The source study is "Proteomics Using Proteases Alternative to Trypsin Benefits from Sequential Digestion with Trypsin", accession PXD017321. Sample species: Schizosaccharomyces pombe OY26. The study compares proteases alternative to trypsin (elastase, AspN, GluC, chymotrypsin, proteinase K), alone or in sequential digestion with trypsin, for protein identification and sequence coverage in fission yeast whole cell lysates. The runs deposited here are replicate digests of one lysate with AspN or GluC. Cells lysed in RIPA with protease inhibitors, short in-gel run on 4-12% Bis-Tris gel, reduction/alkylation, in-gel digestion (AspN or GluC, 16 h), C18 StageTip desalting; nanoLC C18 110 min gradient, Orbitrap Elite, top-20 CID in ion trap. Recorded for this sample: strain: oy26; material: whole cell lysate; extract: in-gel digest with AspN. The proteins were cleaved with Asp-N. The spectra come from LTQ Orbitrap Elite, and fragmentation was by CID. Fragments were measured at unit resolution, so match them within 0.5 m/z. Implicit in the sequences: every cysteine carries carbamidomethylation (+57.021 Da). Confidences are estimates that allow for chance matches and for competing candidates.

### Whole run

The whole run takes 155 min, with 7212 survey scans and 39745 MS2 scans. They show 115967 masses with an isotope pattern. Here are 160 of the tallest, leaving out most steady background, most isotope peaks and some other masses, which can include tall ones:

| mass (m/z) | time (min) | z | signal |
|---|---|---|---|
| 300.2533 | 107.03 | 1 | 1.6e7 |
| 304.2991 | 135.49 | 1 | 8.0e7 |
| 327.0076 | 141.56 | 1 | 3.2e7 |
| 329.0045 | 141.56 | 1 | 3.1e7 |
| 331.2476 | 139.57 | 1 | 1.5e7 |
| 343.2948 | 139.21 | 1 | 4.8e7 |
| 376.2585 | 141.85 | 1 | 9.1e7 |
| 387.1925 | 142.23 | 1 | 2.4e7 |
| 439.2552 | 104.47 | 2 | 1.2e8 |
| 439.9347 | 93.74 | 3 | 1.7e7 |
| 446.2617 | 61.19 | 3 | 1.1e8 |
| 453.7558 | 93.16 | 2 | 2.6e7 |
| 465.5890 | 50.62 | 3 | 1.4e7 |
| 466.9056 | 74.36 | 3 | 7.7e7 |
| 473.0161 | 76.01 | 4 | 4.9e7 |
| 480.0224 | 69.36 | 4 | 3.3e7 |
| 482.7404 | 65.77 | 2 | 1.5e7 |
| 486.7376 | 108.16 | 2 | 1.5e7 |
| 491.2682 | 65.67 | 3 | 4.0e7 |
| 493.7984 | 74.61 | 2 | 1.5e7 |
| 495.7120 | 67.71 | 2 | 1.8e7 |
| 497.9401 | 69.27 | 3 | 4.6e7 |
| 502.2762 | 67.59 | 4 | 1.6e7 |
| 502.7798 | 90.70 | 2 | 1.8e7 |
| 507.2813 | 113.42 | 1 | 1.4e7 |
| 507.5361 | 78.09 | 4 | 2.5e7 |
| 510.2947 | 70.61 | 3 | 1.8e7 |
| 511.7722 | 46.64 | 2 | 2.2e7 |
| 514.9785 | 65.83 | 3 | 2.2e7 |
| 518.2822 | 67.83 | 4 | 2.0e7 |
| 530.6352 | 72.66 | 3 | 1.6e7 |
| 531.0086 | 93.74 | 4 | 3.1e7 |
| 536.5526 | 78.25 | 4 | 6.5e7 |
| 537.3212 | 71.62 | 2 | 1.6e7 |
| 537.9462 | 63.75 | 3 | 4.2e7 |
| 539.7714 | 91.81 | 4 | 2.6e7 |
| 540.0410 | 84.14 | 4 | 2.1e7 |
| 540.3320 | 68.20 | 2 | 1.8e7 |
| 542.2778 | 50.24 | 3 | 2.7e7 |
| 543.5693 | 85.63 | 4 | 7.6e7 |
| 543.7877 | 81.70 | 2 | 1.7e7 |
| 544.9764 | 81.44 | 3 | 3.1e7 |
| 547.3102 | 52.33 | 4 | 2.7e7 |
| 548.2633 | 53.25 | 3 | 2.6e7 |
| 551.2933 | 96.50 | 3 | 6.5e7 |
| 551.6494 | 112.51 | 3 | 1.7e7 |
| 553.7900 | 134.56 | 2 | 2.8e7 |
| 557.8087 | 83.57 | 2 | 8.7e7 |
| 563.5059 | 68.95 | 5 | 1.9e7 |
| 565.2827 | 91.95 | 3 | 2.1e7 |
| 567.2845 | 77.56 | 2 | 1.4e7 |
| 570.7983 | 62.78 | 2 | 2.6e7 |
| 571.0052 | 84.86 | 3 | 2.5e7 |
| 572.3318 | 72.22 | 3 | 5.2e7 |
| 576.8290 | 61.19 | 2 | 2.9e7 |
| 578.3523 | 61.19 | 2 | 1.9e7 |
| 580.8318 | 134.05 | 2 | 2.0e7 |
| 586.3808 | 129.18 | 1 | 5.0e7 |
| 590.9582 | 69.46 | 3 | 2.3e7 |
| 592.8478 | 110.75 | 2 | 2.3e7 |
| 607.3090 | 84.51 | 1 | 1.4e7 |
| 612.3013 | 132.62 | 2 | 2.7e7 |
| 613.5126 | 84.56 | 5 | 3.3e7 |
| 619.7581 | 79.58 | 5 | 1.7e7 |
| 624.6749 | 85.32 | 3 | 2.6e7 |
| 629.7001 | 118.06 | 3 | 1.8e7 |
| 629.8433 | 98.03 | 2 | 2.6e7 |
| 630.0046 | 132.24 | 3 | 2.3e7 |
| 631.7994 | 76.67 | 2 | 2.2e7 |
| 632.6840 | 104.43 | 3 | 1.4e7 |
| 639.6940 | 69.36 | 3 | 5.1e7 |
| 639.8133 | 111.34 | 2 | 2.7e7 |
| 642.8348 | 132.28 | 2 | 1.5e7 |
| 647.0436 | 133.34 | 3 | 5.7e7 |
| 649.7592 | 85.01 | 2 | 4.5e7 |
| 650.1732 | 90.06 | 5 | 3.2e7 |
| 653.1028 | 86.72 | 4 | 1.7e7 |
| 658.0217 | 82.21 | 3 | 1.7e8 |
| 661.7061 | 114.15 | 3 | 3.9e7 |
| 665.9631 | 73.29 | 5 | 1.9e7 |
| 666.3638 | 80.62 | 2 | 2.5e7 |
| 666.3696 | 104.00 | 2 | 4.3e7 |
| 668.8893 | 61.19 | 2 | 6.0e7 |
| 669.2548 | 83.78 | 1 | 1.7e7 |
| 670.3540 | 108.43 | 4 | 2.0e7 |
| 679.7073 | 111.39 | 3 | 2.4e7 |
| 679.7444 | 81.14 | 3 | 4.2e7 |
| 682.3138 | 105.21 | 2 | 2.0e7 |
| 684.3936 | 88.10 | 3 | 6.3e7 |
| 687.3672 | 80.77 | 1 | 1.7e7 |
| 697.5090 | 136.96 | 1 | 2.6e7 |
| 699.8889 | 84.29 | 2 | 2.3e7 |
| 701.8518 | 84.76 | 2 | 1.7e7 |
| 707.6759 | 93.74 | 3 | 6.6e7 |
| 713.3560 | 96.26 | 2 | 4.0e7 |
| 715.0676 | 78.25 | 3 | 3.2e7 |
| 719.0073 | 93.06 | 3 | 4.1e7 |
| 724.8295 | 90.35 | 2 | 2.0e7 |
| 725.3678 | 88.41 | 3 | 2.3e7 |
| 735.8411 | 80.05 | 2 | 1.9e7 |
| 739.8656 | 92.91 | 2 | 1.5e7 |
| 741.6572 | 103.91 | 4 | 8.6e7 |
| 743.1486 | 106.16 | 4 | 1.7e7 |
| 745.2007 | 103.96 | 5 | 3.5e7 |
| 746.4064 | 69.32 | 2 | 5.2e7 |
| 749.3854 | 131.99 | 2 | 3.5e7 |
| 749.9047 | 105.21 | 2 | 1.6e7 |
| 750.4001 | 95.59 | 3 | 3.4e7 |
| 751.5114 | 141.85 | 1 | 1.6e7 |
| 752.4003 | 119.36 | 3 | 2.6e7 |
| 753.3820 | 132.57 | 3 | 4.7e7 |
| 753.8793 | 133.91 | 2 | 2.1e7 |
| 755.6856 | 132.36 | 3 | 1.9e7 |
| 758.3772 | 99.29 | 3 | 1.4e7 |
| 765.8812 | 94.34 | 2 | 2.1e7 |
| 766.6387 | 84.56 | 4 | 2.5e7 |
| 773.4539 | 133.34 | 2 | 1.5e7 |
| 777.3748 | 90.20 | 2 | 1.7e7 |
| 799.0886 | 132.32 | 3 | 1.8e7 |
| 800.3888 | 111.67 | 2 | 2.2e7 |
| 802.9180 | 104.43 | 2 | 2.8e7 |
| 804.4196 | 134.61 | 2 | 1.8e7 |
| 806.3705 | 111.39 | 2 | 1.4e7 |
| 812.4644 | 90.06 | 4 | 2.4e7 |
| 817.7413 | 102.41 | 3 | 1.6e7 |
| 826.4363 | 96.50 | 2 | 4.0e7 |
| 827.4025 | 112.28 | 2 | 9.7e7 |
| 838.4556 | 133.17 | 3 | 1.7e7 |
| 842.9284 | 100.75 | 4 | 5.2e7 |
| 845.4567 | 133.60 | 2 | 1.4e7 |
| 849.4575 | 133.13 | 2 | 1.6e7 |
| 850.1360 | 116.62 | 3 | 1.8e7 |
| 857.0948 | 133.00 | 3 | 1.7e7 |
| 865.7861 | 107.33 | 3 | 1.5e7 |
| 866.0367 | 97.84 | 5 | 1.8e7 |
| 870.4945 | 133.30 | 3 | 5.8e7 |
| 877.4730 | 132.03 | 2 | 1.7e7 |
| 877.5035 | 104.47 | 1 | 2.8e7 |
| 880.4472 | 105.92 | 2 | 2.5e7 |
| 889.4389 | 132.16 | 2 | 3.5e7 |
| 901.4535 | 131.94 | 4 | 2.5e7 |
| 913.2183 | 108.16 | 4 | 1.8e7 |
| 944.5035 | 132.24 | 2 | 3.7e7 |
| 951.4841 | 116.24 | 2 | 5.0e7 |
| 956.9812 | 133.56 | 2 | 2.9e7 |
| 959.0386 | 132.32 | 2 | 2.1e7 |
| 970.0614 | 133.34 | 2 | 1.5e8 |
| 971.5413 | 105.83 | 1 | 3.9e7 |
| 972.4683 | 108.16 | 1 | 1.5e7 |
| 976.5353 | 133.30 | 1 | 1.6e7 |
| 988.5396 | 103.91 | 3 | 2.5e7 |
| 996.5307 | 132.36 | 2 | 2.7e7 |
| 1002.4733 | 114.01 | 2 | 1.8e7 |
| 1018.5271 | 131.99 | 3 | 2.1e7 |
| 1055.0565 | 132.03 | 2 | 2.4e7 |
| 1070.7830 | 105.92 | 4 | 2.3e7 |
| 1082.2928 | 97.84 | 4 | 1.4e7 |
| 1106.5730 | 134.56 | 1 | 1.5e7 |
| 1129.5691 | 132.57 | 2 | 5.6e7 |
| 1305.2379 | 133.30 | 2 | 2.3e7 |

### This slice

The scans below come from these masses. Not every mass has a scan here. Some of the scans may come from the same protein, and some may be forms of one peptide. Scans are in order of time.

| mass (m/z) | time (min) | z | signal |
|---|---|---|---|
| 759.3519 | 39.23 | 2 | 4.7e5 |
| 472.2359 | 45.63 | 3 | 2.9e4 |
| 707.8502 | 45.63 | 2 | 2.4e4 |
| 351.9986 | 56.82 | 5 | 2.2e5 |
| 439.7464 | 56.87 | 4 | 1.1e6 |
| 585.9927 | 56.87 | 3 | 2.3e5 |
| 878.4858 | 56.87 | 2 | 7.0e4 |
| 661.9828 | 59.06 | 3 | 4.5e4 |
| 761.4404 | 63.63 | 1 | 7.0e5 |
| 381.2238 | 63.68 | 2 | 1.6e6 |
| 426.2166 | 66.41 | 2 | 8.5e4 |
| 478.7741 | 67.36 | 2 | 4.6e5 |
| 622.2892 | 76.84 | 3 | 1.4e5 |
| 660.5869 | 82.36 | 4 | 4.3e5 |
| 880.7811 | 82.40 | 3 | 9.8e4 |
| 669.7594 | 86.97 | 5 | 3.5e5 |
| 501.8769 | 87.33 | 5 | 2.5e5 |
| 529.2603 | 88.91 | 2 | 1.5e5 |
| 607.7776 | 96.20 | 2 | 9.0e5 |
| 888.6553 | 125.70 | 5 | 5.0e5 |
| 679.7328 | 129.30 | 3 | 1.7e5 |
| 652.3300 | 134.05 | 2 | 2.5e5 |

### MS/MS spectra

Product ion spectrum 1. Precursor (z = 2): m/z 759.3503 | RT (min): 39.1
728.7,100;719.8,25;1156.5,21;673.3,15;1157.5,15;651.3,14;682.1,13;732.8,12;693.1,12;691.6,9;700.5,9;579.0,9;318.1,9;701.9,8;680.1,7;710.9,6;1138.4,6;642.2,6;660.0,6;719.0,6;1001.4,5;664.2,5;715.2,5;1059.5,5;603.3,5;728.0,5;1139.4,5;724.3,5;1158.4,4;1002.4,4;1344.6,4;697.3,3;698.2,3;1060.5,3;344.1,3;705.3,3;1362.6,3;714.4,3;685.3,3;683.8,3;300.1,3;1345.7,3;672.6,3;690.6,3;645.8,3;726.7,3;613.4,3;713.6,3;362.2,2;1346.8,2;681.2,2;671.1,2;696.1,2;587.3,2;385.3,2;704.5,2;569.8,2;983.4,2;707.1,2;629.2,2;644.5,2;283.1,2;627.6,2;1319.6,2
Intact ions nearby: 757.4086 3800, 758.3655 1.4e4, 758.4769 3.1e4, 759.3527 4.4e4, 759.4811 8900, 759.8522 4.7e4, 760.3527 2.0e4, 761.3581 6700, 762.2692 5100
Match: unknown

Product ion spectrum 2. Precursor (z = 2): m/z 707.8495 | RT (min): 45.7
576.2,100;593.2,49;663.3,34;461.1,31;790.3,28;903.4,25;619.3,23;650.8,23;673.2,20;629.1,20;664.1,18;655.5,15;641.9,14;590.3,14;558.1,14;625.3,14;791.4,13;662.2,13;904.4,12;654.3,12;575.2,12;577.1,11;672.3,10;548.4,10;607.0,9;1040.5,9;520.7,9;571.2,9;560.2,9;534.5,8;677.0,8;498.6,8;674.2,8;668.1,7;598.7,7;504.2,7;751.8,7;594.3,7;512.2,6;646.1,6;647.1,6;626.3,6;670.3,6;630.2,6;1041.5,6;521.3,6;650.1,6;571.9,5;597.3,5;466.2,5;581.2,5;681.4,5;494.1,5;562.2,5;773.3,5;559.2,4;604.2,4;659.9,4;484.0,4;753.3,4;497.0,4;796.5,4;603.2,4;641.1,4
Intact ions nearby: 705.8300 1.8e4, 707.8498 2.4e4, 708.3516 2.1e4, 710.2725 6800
Match: DSATHLQSRVTEA
Est. probability: 99%
Other possibilities: nothing close
Protein: Large ribosomal subunit protein mL46 (mrpl17, O94398)
Marked peaks:
| m/z | ion |
|---|---|
| 575.2 | y5 |
| 662.2 | y6 |
| 790.3 | y7 |
| 903.4 | y8 |
| 1040.5 | y9 |
| 520.7 | y9(2+) |
| 571.2 | y10(2+) |
| 607.0 | y11(2+) |
| 625.3 | b6 |
| 753.3 | b7 |
| 548.4 | b10(2+) |
| 663.3 | b12(2+) |
| 773.3 | y7-NH3 |
| 494.1 | b5-H2O |
| 626.3 | b6+i |
| 791.4 | y7+i |
| 904.4 | y8+i |
| 1041.5 | y9+i |

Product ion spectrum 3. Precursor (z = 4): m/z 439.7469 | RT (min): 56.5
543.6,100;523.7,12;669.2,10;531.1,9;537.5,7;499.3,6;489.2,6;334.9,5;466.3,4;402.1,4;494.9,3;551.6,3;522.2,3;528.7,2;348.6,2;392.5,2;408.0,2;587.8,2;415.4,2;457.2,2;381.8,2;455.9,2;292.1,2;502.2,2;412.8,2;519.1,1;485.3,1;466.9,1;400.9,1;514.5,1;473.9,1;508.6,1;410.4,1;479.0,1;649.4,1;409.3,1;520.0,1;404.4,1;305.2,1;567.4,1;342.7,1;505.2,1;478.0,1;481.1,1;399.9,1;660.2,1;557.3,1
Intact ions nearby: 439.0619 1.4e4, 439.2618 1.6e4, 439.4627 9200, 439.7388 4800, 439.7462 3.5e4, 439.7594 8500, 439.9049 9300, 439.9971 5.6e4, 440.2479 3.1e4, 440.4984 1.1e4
Match: GAYKYLEELAKKKQS
Est. probability: 99%
Other possibilities: nothing close
Protein: Large ribosomal subunit protein eL15A (rpl15, O74895) (or a close relative)
Marked peaks:
| m/z | ion |
|---|---|
| 466.3 | y8(2+) |
| 531.1 | y9(2+) |
| 669.2 | y11(2+) |
| 543.6 | y13(3+) |

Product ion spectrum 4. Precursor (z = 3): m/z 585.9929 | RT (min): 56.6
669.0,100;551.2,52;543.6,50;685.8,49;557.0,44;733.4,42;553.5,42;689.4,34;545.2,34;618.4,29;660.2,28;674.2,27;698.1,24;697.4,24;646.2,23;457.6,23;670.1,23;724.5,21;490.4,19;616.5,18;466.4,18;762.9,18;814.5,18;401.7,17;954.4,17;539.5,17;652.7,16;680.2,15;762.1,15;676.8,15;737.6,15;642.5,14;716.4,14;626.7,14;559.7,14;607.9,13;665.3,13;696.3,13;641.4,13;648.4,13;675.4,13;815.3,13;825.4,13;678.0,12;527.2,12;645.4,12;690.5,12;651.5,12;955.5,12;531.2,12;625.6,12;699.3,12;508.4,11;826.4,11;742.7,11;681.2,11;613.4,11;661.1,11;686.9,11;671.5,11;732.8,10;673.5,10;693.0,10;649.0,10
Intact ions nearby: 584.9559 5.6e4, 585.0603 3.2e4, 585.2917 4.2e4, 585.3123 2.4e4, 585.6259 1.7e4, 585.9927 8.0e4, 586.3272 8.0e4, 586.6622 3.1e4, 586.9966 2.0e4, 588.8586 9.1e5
The same neutral mass as scan 3, at another charge and at about the same time. Shared peaks include scan 3's y8(2+), y9(2+), y11(2+) and y13(3+).
Match: GAYKYLEELAKKKQS
Est. probability: 99%
Other possibilities: nothing close
Protein: Large ribosomal subunit protein eL15A (rpl15, O74895) (or a close relative)
Marked peaks:
| m/z | ion |
|---|---|
| 490.4 | y4 |
| 618.4 | y5 |
| 689.4 | y6 |
| 401.7 | y7(2+) |
| 466.4 | y8(2+) |
| 531.2 | y9(2+) |
| 669.0 | y11(2+) |
| 814.5 | y13(2+) |
| 543.6 | y13(3+) |
| 696.3 | b6 |
| 825.4 | b7 |
| 954.4 | b8 |
| 698.1 | b12(2+) |
| 762.1 | b13(2+) |
| 551.2 | b14(3+) |
| 690.5 | y6+i |
| 955.5 | b8+i |

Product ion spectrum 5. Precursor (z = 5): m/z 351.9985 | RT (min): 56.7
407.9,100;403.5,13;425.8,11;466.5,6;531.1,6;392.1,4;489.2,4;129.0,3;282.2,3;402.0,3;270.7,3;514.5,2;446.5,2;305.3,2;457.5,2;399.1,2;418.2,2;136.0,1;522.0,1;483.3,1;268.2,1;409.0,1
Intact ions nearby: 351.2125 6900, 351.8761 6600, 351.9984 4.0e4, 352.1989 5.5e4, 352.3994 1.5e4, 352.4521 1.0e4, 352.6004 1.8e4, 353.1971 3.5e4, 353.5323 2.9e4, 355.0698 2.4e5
The same neutral mass as scan 4, in a different charge state and at about the same time. Recurring here: scan 4's y7(2+), y8(2+) and y9(2+).
Match: GAYKYLEELAKKKQS
Est. probability: 99%
Other possibilities: nothing close
Protein: Large ribosomal subunit protein eL15A (rpl15, O74895) (or a close relative)
Marked peaks:
| m/z | ion |
|---|---|
| 402.0 | y7(2+) |
| 466.5 | y8(2+) |
| 531.1 | y9(2+) |
| 446.5 | y11(3+) |
| 489.2 | y12(3+) |
| 129.0 | b2 |

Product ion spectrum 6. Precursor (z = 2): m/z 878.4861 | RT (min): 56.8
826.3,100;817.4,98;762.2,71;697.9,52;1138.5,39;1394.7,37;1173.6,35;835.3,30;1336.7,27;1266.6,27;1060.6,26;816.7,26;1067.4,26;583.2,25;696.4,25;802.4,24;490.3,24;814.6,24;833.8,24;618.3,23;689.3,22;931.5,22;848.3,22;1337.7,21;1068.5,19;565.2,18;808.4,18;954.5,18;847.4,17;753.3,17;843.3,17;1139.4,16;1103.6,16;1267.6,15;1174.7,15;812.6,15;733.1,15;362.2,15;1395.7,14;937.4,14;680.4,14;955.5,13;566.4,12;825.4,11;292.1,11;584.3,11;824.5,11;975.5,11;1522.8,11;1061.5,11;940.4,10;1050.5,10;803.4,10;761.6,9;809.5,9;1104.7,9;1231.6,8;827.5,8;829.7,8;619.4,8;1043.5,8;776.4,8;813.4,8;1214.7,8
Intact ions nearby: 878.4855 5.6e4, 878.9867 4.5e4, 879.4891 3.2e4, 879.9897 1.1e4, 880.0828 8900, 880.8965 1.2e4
Same neutral mass as scan 4, at another charge and at about the same time. The peaks in common include that scan's b7, b8, b12(2+), b13(2+), y4, y5, y6 and y13(2+).
Match: GAYKYLEELAKKKQS
Est. probability: 99%
Other possibilities: nothing close
Protein: Large ribosomal subunit protein eL15A (rpl15, O74895) (or a close relative)
Marked peaks:
| m/z | ion |
|---|---|
| 362.2 | y3 |
| 490.3 | y4 |
| 618.3 | y5 |
| 689.3 | y6 |
| 802.4 | y7 |
| 931.5 | y8 |
| 1060.6 | y9 |
| 1173.6 | y10 |
| 1336.7 | y11 |
| 733.1 | y12(2+) |
| 814.6 | y13(2+) |
| 292.1 | b3 |
| 583.2 | b5 |
| 696.4 | b6 |
| 825.4 | b7 |
| 954.5 | b8 |
| 1067.4 | b9 |
| 1138.5 | b10 |
| 1266.6 | b11 |
| 1394.7 | b12 |
| 697.9 | b12(2+) |
| 1522.8 | b13 |
| 762.2 | b13(2+) |
| 826.3 | b14(2+) |
| 1043.5 | y9-NH3 |
| 565.2 | b5-H2O |
| 808.4 | b7-NH3 |
| 937.4 | b8-NH3 |
| 1050.5 | b9-NH3 |
| 584.3 | b5+i |
| 619.4 | y5+i |
| 803.4 | y7+i |
| 809.5 | b7-NH3+i |
| 955.5 | b8+i |
| 1061.5 | y9+i |
| 1068.5 | b9+i |
| 1139.4 | b10+i |
| 1174.7 | y10+i |
| 1267.6 | b11+i |
| 1337.7 | y11+i |
| 1395.7 | b12+i |

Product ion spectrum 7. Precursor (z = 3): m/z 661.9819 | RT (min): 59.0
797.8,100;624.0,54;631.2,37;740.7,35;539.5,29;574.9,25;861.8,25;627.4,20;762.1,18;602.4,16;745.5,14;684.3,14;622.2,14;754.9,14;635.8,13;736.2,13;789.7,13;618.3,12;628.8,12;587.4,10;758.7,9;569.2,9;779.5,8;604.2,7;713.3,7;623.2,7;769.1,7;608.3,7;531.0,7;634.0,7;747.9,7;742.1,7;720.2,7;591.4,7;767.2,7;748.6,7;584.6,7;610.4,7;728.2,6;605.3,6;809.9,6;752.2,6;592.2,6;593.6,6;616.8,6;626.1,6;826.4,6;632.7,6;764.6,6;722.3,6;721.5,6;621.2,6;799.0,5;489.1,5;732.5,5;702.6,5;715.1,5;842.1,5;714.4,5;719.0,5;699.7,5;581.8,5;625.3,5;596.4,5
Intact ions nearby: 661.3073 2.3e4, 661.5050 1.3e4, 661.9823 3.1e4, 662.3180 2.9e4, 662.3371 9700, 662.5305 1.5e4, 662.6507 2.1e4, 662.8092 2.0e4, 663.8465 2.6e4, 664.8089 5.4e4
Match: DFKNLCEPGRNRSEYV
Est. probability: 90%
Other possibilities: nothing close
Protein: 25S rRNA (cytosine-C(5))-methyltransferase nop2 (nop2, O94268)
Marked peaks:
| m/z | ion |
|---|---|
| 539.5 | y9(2+) |
| 684.3 | y11(2+) |
| 740.7 | y12(2+) |
| 797.8 | y13(2+) |
| 861.8 | y14(2+) |
| 574.9 | y14(3+) |
| 624.0 | y15(3+) |
| 618.3 | b5 |

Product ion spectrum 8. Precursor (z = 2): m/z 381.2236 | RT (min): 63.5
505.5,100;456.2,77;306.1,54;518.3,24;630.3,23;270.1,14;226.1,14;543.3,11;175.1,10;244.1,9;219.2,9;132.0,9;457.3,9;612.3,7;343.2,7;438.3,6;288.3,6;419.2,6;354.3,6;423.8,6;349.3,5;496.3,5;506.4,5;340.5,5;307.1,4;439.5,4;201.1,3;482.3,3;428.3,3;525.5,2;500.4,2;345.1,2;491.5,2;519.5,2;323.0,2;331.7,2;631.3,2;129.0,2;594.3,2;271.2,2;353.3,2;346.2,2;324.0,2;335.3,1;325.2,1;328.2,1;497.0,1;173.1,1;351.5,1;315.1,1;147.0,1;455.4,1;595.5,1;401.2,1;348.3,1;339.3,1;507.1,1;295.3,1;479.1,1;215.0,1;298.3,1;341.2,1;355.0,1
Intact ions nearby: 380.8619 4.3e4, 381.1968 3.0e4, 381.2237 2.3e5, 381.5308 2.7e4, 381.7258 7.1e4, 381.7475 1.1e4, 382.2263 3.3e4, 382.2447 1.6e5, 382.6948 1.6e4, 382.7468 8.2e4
Match: DKVLSSL
Est. probability: 90%
Other possibilities: nothing close
Protein: Peroxisomal membrane associated protein 20 (pmp20, O14313)
Marked peaks:
| m/z | ion |
|---|---|
| 132.0 | y1 |
| 219.2 | y2 |
| 306.1 | y3 |
| 419.2 | y4 |
| 518.3 | y5 |
| 244.1 | b2 |
| 343.2 | b3 |
| 456.2 | b4 |
| 543.3 | b5 |
| 630.3 | b6 |
| 201.1 | y2-H2O |
| 226.1 | b2-H2O |
| 438.3 | b4-H2O |
| 612.3 | b6-H2O |
| 457.3 | b4+i |
| 519.5 | y5+i |
| 631.3 | b6+i |

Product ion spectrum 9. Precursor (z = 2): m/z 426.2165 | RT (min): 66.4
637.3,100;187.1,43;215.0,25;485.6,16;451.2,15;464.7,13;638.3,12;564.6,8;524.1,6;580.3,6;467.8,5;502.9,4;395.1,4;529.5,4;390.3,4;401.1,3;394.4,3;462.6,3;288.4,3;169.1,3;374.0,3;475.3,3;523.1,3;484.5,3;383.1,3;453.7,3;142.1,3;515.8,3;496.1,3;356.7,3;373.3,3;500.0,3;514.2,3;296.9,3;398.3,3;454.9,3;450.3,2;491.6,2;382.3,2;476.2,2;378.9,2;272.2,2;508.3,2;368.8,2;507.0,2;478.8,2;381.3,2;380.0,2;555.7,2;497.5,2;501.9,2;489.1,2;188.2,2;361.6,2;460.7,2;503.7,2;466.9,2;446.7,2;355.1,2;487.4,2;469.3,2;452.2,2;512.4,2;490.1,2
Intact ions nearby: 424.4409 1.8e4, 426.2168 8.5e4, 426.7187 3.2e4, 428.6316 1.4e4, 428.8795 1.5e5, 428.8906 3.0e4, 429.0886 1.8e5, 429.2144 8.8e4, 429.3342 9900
Match: DVGEYLR
Est. probability: 99%
Other possibilities: nothing close
Protein: 60S ribosome subunit biogenesis protein nip7 (nip7, Q1MTQ9)
Marked peaks:
| m/z | ion |
|---|---|
| 451.2 | y3 |
| 580.3 | y4 |
| 637.3 | y5 |
| 215.0 | b2 |
| 272.2 | b3 |
| 401.1 | b4 |
| 383.1 | b4-H2O |
| 187.1 | a2 |
| 452.2 | y3+i |
| 638.3 | y5+i |

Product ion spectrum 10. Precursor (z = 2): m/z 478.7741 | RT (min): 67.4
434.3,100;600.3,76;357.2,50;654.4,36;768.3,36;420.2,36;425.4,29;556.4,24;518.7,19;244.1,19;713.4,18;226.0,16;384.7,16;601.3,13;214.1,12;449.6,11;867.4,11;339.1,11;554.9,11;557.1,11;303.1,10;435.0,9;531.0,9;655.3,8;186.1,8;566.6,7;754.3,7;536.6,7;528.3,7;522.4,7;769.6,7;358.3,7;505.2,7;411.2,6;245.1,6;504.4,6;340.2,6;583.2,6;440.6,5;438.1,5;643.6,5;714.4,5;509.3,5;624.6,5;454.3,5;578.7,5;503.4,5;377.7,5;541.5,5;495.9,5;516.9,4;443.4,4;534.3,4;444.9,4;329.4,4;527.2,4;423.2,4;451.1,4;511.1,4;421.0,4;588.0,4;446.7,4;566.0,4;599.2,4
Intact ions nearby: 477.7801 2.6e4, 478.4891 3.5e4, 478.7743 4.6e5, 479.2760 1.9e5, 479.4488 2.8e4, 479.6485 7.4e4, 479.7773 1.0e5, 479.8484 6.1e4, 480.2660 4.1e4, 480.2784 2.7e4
Match: DKIPTVNVA
Est. probability: 99%
Other possibilities: nothing close
Protein: 25S rRNA (cytosine-C(5))-methyltransferase nop2 (nop2, O94268)
Marked peaks:
| m/z | ion |
|---|---|
| 303.1 | y3 |
| 600.3 | y6 |
| 713.4 | y7 |
| 244.1 | b2 |
| 357.2 | b3 |
| 454.3 | b4 |
| 654.4 | b6 |
| 768.3 | b7 |
| 384.7 | b7(2+) |
| 867.4 | b8 |
| 434.3 | b8(2+) |
| 226.0 | b2-H2O |
| 339.1 | b3-H2O |
| 527.2 | a5 |
| 358.3 | b3+i |
| 601.3 | y6+i |
| 655.3 | b6+i |
| 714.4 | y7+i |

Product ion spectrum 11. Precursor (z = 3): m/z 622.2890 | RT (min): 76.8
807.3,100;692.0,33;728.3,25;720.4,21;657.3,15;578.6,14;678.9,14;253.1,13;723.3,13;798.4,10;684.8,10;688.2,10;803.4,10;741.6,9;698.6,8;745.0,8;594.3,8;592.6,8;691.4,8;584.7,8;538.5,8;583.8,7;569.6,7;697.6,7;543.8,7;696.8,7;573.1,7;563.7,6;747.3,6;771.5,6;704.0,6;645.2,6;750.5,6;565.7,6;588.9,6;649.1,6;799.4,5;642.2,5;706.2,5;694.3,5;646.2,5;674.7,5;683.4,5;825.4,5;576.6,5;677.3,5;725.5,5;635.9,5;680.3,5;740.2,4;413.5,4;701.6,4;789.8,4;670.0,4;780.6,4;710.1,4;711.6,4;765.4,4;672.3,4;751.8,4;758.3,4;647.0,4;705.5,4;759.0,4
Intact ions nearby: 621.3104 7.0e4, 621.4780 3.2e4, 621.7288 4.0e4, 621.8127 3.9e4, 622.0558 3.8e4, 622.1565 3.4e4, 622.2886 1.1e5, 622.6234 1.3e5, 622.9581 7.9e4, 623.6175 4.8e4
Match: DHPAFTNWAHAYQGHL
Est. probability: 99%
Other possibilities: nothing close
Protein: Probable RNA exonuclease C9B6.11c (SPBC9B6.11c, Q9Y7M8)
Marked peaks:
| m/z | ion |
|---|---|
| 688.2 | y6 |
| 825.4 | y7 |
| 723.3 | y12(2+) |
| 253.1 | b2 |
| 807.3 | y14(2+) or y7-H2O |

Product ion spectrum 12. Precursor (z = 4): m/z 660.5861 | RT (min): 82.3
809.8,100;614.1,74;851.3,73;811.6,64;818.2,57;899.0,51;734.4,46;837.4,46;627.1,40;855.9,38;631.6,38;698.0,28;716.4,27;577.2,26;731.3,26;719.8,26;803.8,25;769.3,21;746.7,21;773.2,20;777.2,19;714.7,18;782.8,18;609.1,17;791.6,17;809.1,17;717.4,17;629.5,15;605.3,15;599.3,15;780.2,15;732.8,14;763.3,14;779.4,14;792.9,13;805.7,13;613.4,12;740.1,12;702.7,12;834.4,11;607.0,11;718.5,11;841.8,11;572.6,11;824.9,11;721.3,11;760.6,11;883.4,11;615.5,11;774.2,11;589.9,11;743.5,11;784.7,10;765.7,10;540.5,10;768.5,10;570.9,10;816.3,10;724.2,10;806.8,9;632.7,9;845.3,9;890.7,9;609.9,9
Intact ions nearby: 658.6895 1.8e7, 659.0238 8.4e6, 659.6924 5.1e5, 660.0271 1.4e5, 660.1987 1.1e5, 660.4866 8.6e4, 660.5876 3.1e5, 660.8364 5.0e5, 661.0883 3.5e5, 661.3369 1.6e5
Match: DVFVTKAWKKSFDGGEQSGVHFVA
Est. probability: 99%
Other possibilities: nothing close
Protein: Peroxisomal membrane associated protein 20 (pmp20, O14313)
Marked peaks:
| m/z | ion |
|---|---|
| 629.5 | y6 |
| 716.4 | y7 |
| 627.1 | y17(3+) |
| 717.4 | y7+i |

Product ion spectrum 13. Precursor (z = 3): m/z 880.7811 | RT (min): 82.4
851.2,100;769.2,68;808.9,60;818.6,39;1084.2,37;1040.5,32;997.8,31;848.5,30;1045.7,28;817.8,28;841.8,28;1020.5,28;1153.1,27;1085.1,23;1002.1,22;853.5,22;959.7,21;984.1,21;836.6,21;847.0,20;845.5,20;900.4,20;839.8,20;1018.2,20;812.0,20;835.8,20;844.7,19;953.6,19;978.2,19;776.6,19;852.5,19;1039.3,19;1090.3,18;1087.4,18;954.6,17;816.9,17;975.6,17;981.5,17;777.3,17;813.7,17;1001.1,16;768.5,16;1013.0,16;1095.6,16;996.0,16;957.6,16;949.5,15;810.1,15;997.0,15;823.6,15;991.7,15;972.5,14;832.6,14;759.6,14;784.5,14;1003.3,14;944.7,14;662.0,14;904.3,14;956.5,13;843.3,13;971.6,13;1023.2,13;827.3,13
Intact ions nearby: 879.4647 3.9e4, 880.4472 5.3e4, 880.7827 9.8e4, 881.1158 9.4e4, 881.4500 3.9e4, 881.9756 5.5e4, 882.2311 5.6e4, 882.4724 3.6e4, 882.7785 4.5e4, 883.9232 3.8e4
Match: DVFVTKAWKKSFDGGEQSGVHFVA isolated at M+1
Est. probability: 70%
Other possibilities: nothing close
Protein: Peroxisomal membrane associated protein 20 (pmp20, O14313), if the peptide is right
Marked peaks:
| m/z | ion |
|---|---|
| 1087.4 | y11 |
| 847.0 | y16(2+) |
| 975.6 | y18(2+) |
| 1090.3 | y20(2+) |
| 1084.2 | b20(2+) |
| 851.2 | b23(3+) |

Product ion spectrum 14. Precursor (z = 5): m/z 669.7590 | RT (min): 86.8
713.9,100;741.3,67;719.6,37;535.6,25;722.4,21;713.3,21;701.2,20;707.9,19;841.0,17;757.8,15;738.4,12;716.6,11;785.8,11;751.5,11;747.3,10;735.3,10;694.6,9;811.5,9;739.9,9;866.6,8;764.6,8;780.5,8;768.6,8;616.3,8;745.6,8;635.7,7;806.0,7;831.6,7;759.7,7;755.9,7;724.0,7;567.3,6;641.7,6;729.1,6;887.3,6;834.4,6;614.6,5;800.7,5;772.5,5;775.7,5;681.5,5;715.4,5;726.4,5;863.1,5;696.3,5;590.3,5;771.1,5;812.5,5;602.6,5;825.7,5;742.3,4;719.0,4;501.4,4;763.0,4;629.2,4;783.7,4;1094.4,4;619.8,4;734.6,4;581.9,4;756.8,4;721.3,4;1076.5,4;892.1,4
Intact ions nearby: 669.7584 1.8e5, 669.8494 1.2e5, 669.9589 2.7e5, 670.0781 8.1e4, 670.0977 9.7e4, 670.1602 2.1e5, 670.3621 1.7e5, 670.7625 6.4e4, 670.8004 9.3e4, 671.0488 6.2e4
Match: unknown

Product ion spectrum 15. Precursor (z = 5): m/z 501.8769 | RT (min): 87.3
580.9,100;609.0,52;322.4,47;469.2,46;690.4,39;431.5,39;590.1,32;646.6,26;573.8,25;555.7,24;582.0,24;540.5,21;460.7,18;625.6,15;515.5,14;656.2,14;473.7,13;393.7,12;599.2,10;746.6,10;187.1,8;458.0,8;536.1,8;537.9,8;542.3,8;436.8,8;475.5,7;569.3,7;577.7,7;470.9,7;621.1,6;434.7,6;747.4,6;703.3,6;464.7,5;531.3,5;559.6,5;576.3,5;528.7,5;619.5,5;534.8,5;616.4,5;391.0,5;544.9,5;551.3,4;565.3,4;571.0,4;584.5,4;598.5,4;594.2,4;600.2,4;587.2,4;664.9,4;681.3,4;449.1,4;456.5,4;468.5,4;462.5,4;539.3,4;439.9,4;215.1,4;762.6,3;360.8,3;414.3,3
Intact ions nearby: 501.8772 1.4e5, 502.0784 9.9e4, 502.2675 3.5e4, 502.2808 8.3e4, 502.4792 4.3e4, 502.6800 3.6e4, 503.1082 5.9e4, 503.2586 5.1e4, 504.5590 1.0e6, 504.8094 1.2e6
Match: DATYKFFEVILVDPSHKAIRR
Est. probability: 80%
Other possibilities: nothing close
Protein: Large ribosomal subunit protein eL15A (rpl15, O74895) (or a close relative), if the peptide is right
Marked peaks:
| m/z | ion |
|---|---|
| 515.5 | y4 |
| 322.4 | y5(2+) |
| 540.5 | y9(2+) |
| 590.1 | y10(2+) |
| 393.7 | y10(3+) |
| 646.6 | y11(2+) |
| 431.5 | y11(3+) |
| 469.2 | y12(3+) |
| 187.1 | b2 |

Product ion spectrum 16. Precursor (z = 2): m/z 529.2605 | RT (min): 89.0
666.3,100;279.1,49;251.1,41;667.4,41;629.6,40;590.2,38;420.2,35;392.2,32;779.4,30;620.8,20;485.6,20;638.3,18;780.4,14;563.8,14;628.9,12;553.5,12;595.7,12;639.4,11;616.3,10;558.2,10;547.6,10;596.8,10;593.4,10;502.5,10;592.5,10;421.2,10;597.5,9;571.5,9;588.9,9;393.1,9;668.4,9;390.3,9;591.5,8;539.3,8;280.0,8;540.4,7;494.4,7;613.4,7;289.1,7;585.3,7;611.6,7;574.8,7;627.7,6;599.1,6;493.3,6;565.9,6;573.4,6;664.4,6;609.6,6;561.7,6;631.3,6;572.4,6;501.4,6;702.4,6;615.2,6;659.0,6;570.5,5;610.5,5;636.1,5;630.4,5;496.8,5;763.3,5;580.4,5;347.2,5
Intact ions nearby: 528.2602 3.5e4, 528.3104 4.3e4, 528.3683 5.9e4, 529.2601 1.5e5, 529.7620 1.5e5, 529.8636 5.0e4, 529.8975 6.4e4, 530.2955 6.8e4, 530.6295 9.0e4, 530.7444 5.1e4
Match: DYIFVMNR
Est. probability: 99%
Other possibilities: nothing close
Protein: Probable RNA exonuclease C9B6.11c (SPBC9B6.11c, Q9Y7M8)
Marked peaks:
| m/z | ion |
|---|---|
| 289.1 | y2 |
| 420.2 | y3 |
| 666.3 | y5 |
| 779.4 | y6 |
| 390.3 | y6(2+) |
| 279.1 | b2 |
| 392.2 | b3 |
| 539.3 | b4 |
| 638.3 | b5 |
| 251.1 | a2 |
| 393.1 | b3+i |
| 421.2 | y3+i |
| 667.4 | y5+i |
| 780.4 | y6+i |

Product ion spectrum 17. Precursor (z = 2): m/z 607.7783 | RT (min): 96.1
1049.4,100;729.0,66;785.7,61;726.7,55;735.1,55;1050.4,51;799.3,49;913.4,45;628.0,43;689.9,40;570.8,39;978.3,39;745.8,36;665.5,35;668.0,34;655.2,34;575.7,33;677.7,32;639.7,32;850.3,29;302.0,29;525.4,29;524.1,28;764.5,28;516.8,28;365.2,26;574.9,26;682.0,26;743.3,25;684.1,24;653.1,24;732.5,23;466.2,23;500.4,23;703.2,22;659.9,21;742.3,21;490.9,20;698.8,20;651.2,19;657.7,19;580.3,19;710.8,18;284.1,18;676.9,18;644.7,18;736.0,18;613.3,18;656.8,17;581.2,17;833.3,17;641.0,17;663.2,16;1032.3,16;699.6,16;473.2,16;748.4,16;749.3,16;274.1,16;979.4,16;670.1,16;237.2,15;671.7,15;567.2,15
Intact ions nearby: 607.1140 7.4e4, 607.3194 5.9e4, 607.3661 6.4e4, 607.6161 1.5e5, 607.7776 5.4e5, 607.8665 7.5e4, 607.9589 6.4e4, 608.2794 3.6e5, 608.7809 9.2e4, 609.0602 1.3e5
Match: DWNGEFTKAF
Est. probability: 99%
Other possibilities: nothing close
Protein: Peroxisomal membrane associated protein 20 (pmp20, O14313)
Marked peaks:
| m/z | ion |
|---|---|
| 365.2 | y3 |
| 466.2 | y4 |
| 613.3 | y5 |
| 742.3 | y6 |
| 799.3 | y7 |
| 913.4 | y8 |
| 302.0 | b2 |
| 473.2 | b4 |
| 850.3 | b7 |
| 978.3 | b8 |
| 1049.4 | b9 |
| 284.1 | b2-H2O |
| 833.3 | b7-NH3 |
| 1032.3 | b9-NH3 |
| 274.1 | a2 |
| 979.4 | b8+i |
| 1050.4 | b9+i |

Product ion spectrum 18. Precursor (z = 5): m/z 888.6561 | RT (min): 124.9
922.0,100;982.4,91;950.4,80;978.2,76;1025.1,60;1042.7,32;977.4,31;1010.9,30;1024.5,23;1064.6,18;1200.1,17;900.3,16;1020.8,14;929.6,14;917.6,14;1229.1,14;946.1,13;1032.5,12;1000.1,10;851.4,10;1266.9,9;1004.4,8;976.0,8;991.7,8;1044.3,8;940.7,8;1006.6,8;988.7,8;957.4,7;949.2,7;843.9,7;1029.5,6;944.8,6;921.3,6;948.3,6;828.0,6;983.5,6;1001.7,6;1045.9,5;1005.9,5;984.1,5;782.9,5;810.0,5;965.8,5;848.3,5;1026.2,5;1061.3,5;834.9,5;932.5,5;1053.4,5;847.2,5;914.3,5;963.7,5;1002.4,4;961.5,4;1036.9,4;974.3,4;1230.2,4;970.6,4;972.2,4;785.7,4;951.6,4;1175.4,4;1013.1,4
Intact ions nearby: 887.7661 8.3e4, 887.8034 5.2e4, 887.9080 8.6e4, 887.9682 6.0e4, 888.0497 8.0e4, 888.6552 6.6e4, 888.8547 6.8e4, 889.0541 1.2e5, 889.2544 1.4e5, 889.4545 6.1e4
Match: unknown

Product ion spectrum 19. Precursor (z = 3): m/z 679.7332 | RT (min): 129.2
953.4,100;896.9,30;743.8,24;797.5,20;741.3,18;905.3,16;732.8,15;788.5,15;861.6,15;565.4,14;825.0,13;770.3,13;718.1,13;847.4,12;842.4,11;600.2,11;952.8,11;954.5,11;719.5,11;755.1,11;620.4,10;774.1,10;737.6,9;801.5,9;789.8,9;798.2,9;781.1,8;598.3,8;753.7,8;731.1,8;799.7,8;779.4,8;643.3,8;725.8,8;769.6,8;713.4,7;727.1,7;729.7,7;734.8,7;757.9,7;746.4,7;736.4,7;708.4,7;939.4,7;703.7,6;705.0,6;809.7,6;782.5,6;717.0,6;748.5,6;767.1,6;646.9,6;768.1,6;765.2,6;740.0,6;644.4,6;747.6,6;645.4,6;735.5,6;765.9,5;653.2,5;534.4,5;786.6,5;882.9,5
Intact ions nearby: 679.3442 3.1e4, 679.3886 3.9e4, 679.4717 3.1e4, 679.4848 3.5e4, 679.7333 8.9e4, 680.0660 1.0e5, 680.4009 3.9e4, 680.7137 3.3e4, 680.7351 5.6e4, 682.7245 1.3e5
Match: DLSQIQLRIQEIVRVLN
Est. probability: 99%
Other possibilities: nothing close
Protein: 25S rRNA (cytosine-C(5))-methyltransferase nop2 (nop2, O94268)
Marked peaks:
| m/z | ion |
|---|---|
| 600.2 | y5 |
| 713.4 | y6 |
| 842.4 | y7 |
| 620.4 | y10(2+) |
| 741.3 | y12(2+) |
| 797.5 | y13(2+) |
| 861.6 | y14(2+) |
| 905.3 | y15(2+) |
| 719.5 | b12(2+) |
| 896.9 | b15(2+) |
| 953.4 | b16(2+) |
| 598.3 | b10(2+) or b15(3+) |

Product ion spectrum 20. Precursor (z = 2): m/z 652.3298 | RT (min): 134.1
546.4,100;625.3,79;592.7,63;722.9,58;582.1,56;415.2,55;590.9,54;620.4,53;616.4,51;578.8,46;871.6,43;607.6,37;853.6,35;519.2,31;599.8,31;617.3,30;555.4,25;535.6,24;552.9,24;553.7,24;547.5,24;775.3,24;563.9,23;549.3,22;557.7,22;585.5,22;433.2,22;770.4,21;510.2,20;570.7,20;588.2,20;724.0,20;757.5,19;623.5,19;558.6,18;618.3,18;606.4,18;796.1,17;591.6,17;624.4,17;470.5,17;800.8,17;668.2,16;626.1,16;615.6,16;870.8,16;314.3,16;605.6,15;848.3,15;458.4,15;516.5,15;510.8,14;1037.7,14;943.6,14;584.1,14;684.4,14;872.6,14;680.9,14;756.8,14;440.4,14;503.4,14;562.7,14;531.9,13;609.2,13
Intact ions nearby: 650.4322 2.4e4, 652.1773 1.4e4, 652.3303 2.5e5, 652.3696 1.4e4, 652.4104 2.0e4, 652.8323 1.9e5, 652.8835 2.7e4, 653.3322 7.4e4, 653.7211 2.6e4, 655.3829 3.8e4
Match: unassigned

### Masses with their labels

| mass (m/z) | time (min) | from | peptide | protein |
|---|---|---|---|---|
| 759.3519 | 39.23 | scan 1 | no label | - |
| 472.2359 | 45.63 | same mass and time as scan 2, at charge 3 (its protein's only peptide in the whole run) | DSATHLQSRVTEA | mrpl17 (rests on one peptide) |
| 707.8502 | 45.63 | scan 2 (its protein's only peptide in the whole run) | DSATHLQSRVTEA | mrpl17 (rests on one peptide) |
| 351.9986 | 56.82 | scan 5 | GAYKYLEELAKKKQS | rpl15 (or a close relative) |
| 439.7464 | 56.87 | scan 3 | GAYKYLEELAKKKQS | rpl15 (or a close relative) |
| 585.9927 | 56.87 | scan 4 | GAYKYLEELAKKKQS | rpl15 (or a close relative) |
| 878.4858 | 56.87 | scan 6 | GAYKYLEELAKKKQS | rpl15 (or a close relative) |
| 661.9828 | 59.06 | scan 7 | DFKNLCEPGRNRSEYV | nop2 |
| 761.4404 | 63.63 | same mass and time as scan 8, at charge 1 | DKVLSSL | pmp20 |
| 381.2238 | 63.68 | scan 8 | DKVLSSL | pmp20 |
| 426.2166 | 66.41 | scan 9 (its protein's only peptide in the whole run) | DVGEYLR | nip7 (rests on one peptide) |
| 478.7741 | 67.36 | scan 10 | DKIPTVNVA | nop2 |
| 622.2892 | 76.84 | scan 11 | DHPAFTNWAHAYQGHL | SPBC9B6.11c |
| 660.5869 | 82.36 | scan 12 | DVFVTKAWKKSFDGGEQSGVHFVA | pmp20 |
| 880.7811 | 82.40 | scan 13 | DVFVTKAWKKSFDGGEQSGVHFVA isolated at M+1 (uncertain) | pmp20, if the peptide is right |
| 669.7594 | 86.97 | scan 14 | no label | - |
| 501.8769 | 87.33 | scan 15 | DATYKFFEVILVDPSHKAIRR (uncertain) | rpl15 (or a close relative), if the peptide is right |
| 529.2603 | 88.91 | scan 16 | DYIFVMNR | SPBC9B6.11c |
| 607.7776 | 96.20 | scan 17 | DWNGEFTKAF | pmp20 |
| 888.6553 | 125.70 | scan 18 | no label | - |
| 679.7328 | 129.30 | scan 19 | DLSQIQLRIQEIVRVLN | nop2 |
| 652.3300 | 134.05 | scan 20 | no label | - |

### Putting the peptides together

- Scans 7, 10 and 19: 3 peptides of 25S rRNA (cytosine-C(5))-methyltransferase nop2 (nop2, O94268). These scans cover residues 190-222 and 546-554 of its 608 residues.
- Scans 8, 12 and 17: 3 peptides of Peroxisomal membrane associated protein 20 (pmp20, O14313). These scans cover residues 72-105 and 150-156 of its 156 residues. Scan 13 may belong here too.
- Scans 11 and 16: 2 peptides of Probable RNA exonuclease C9B6.11c (SPBC9B6.11c, Q9Y7M8). These scans cover residues 426-449 of its 502 residues.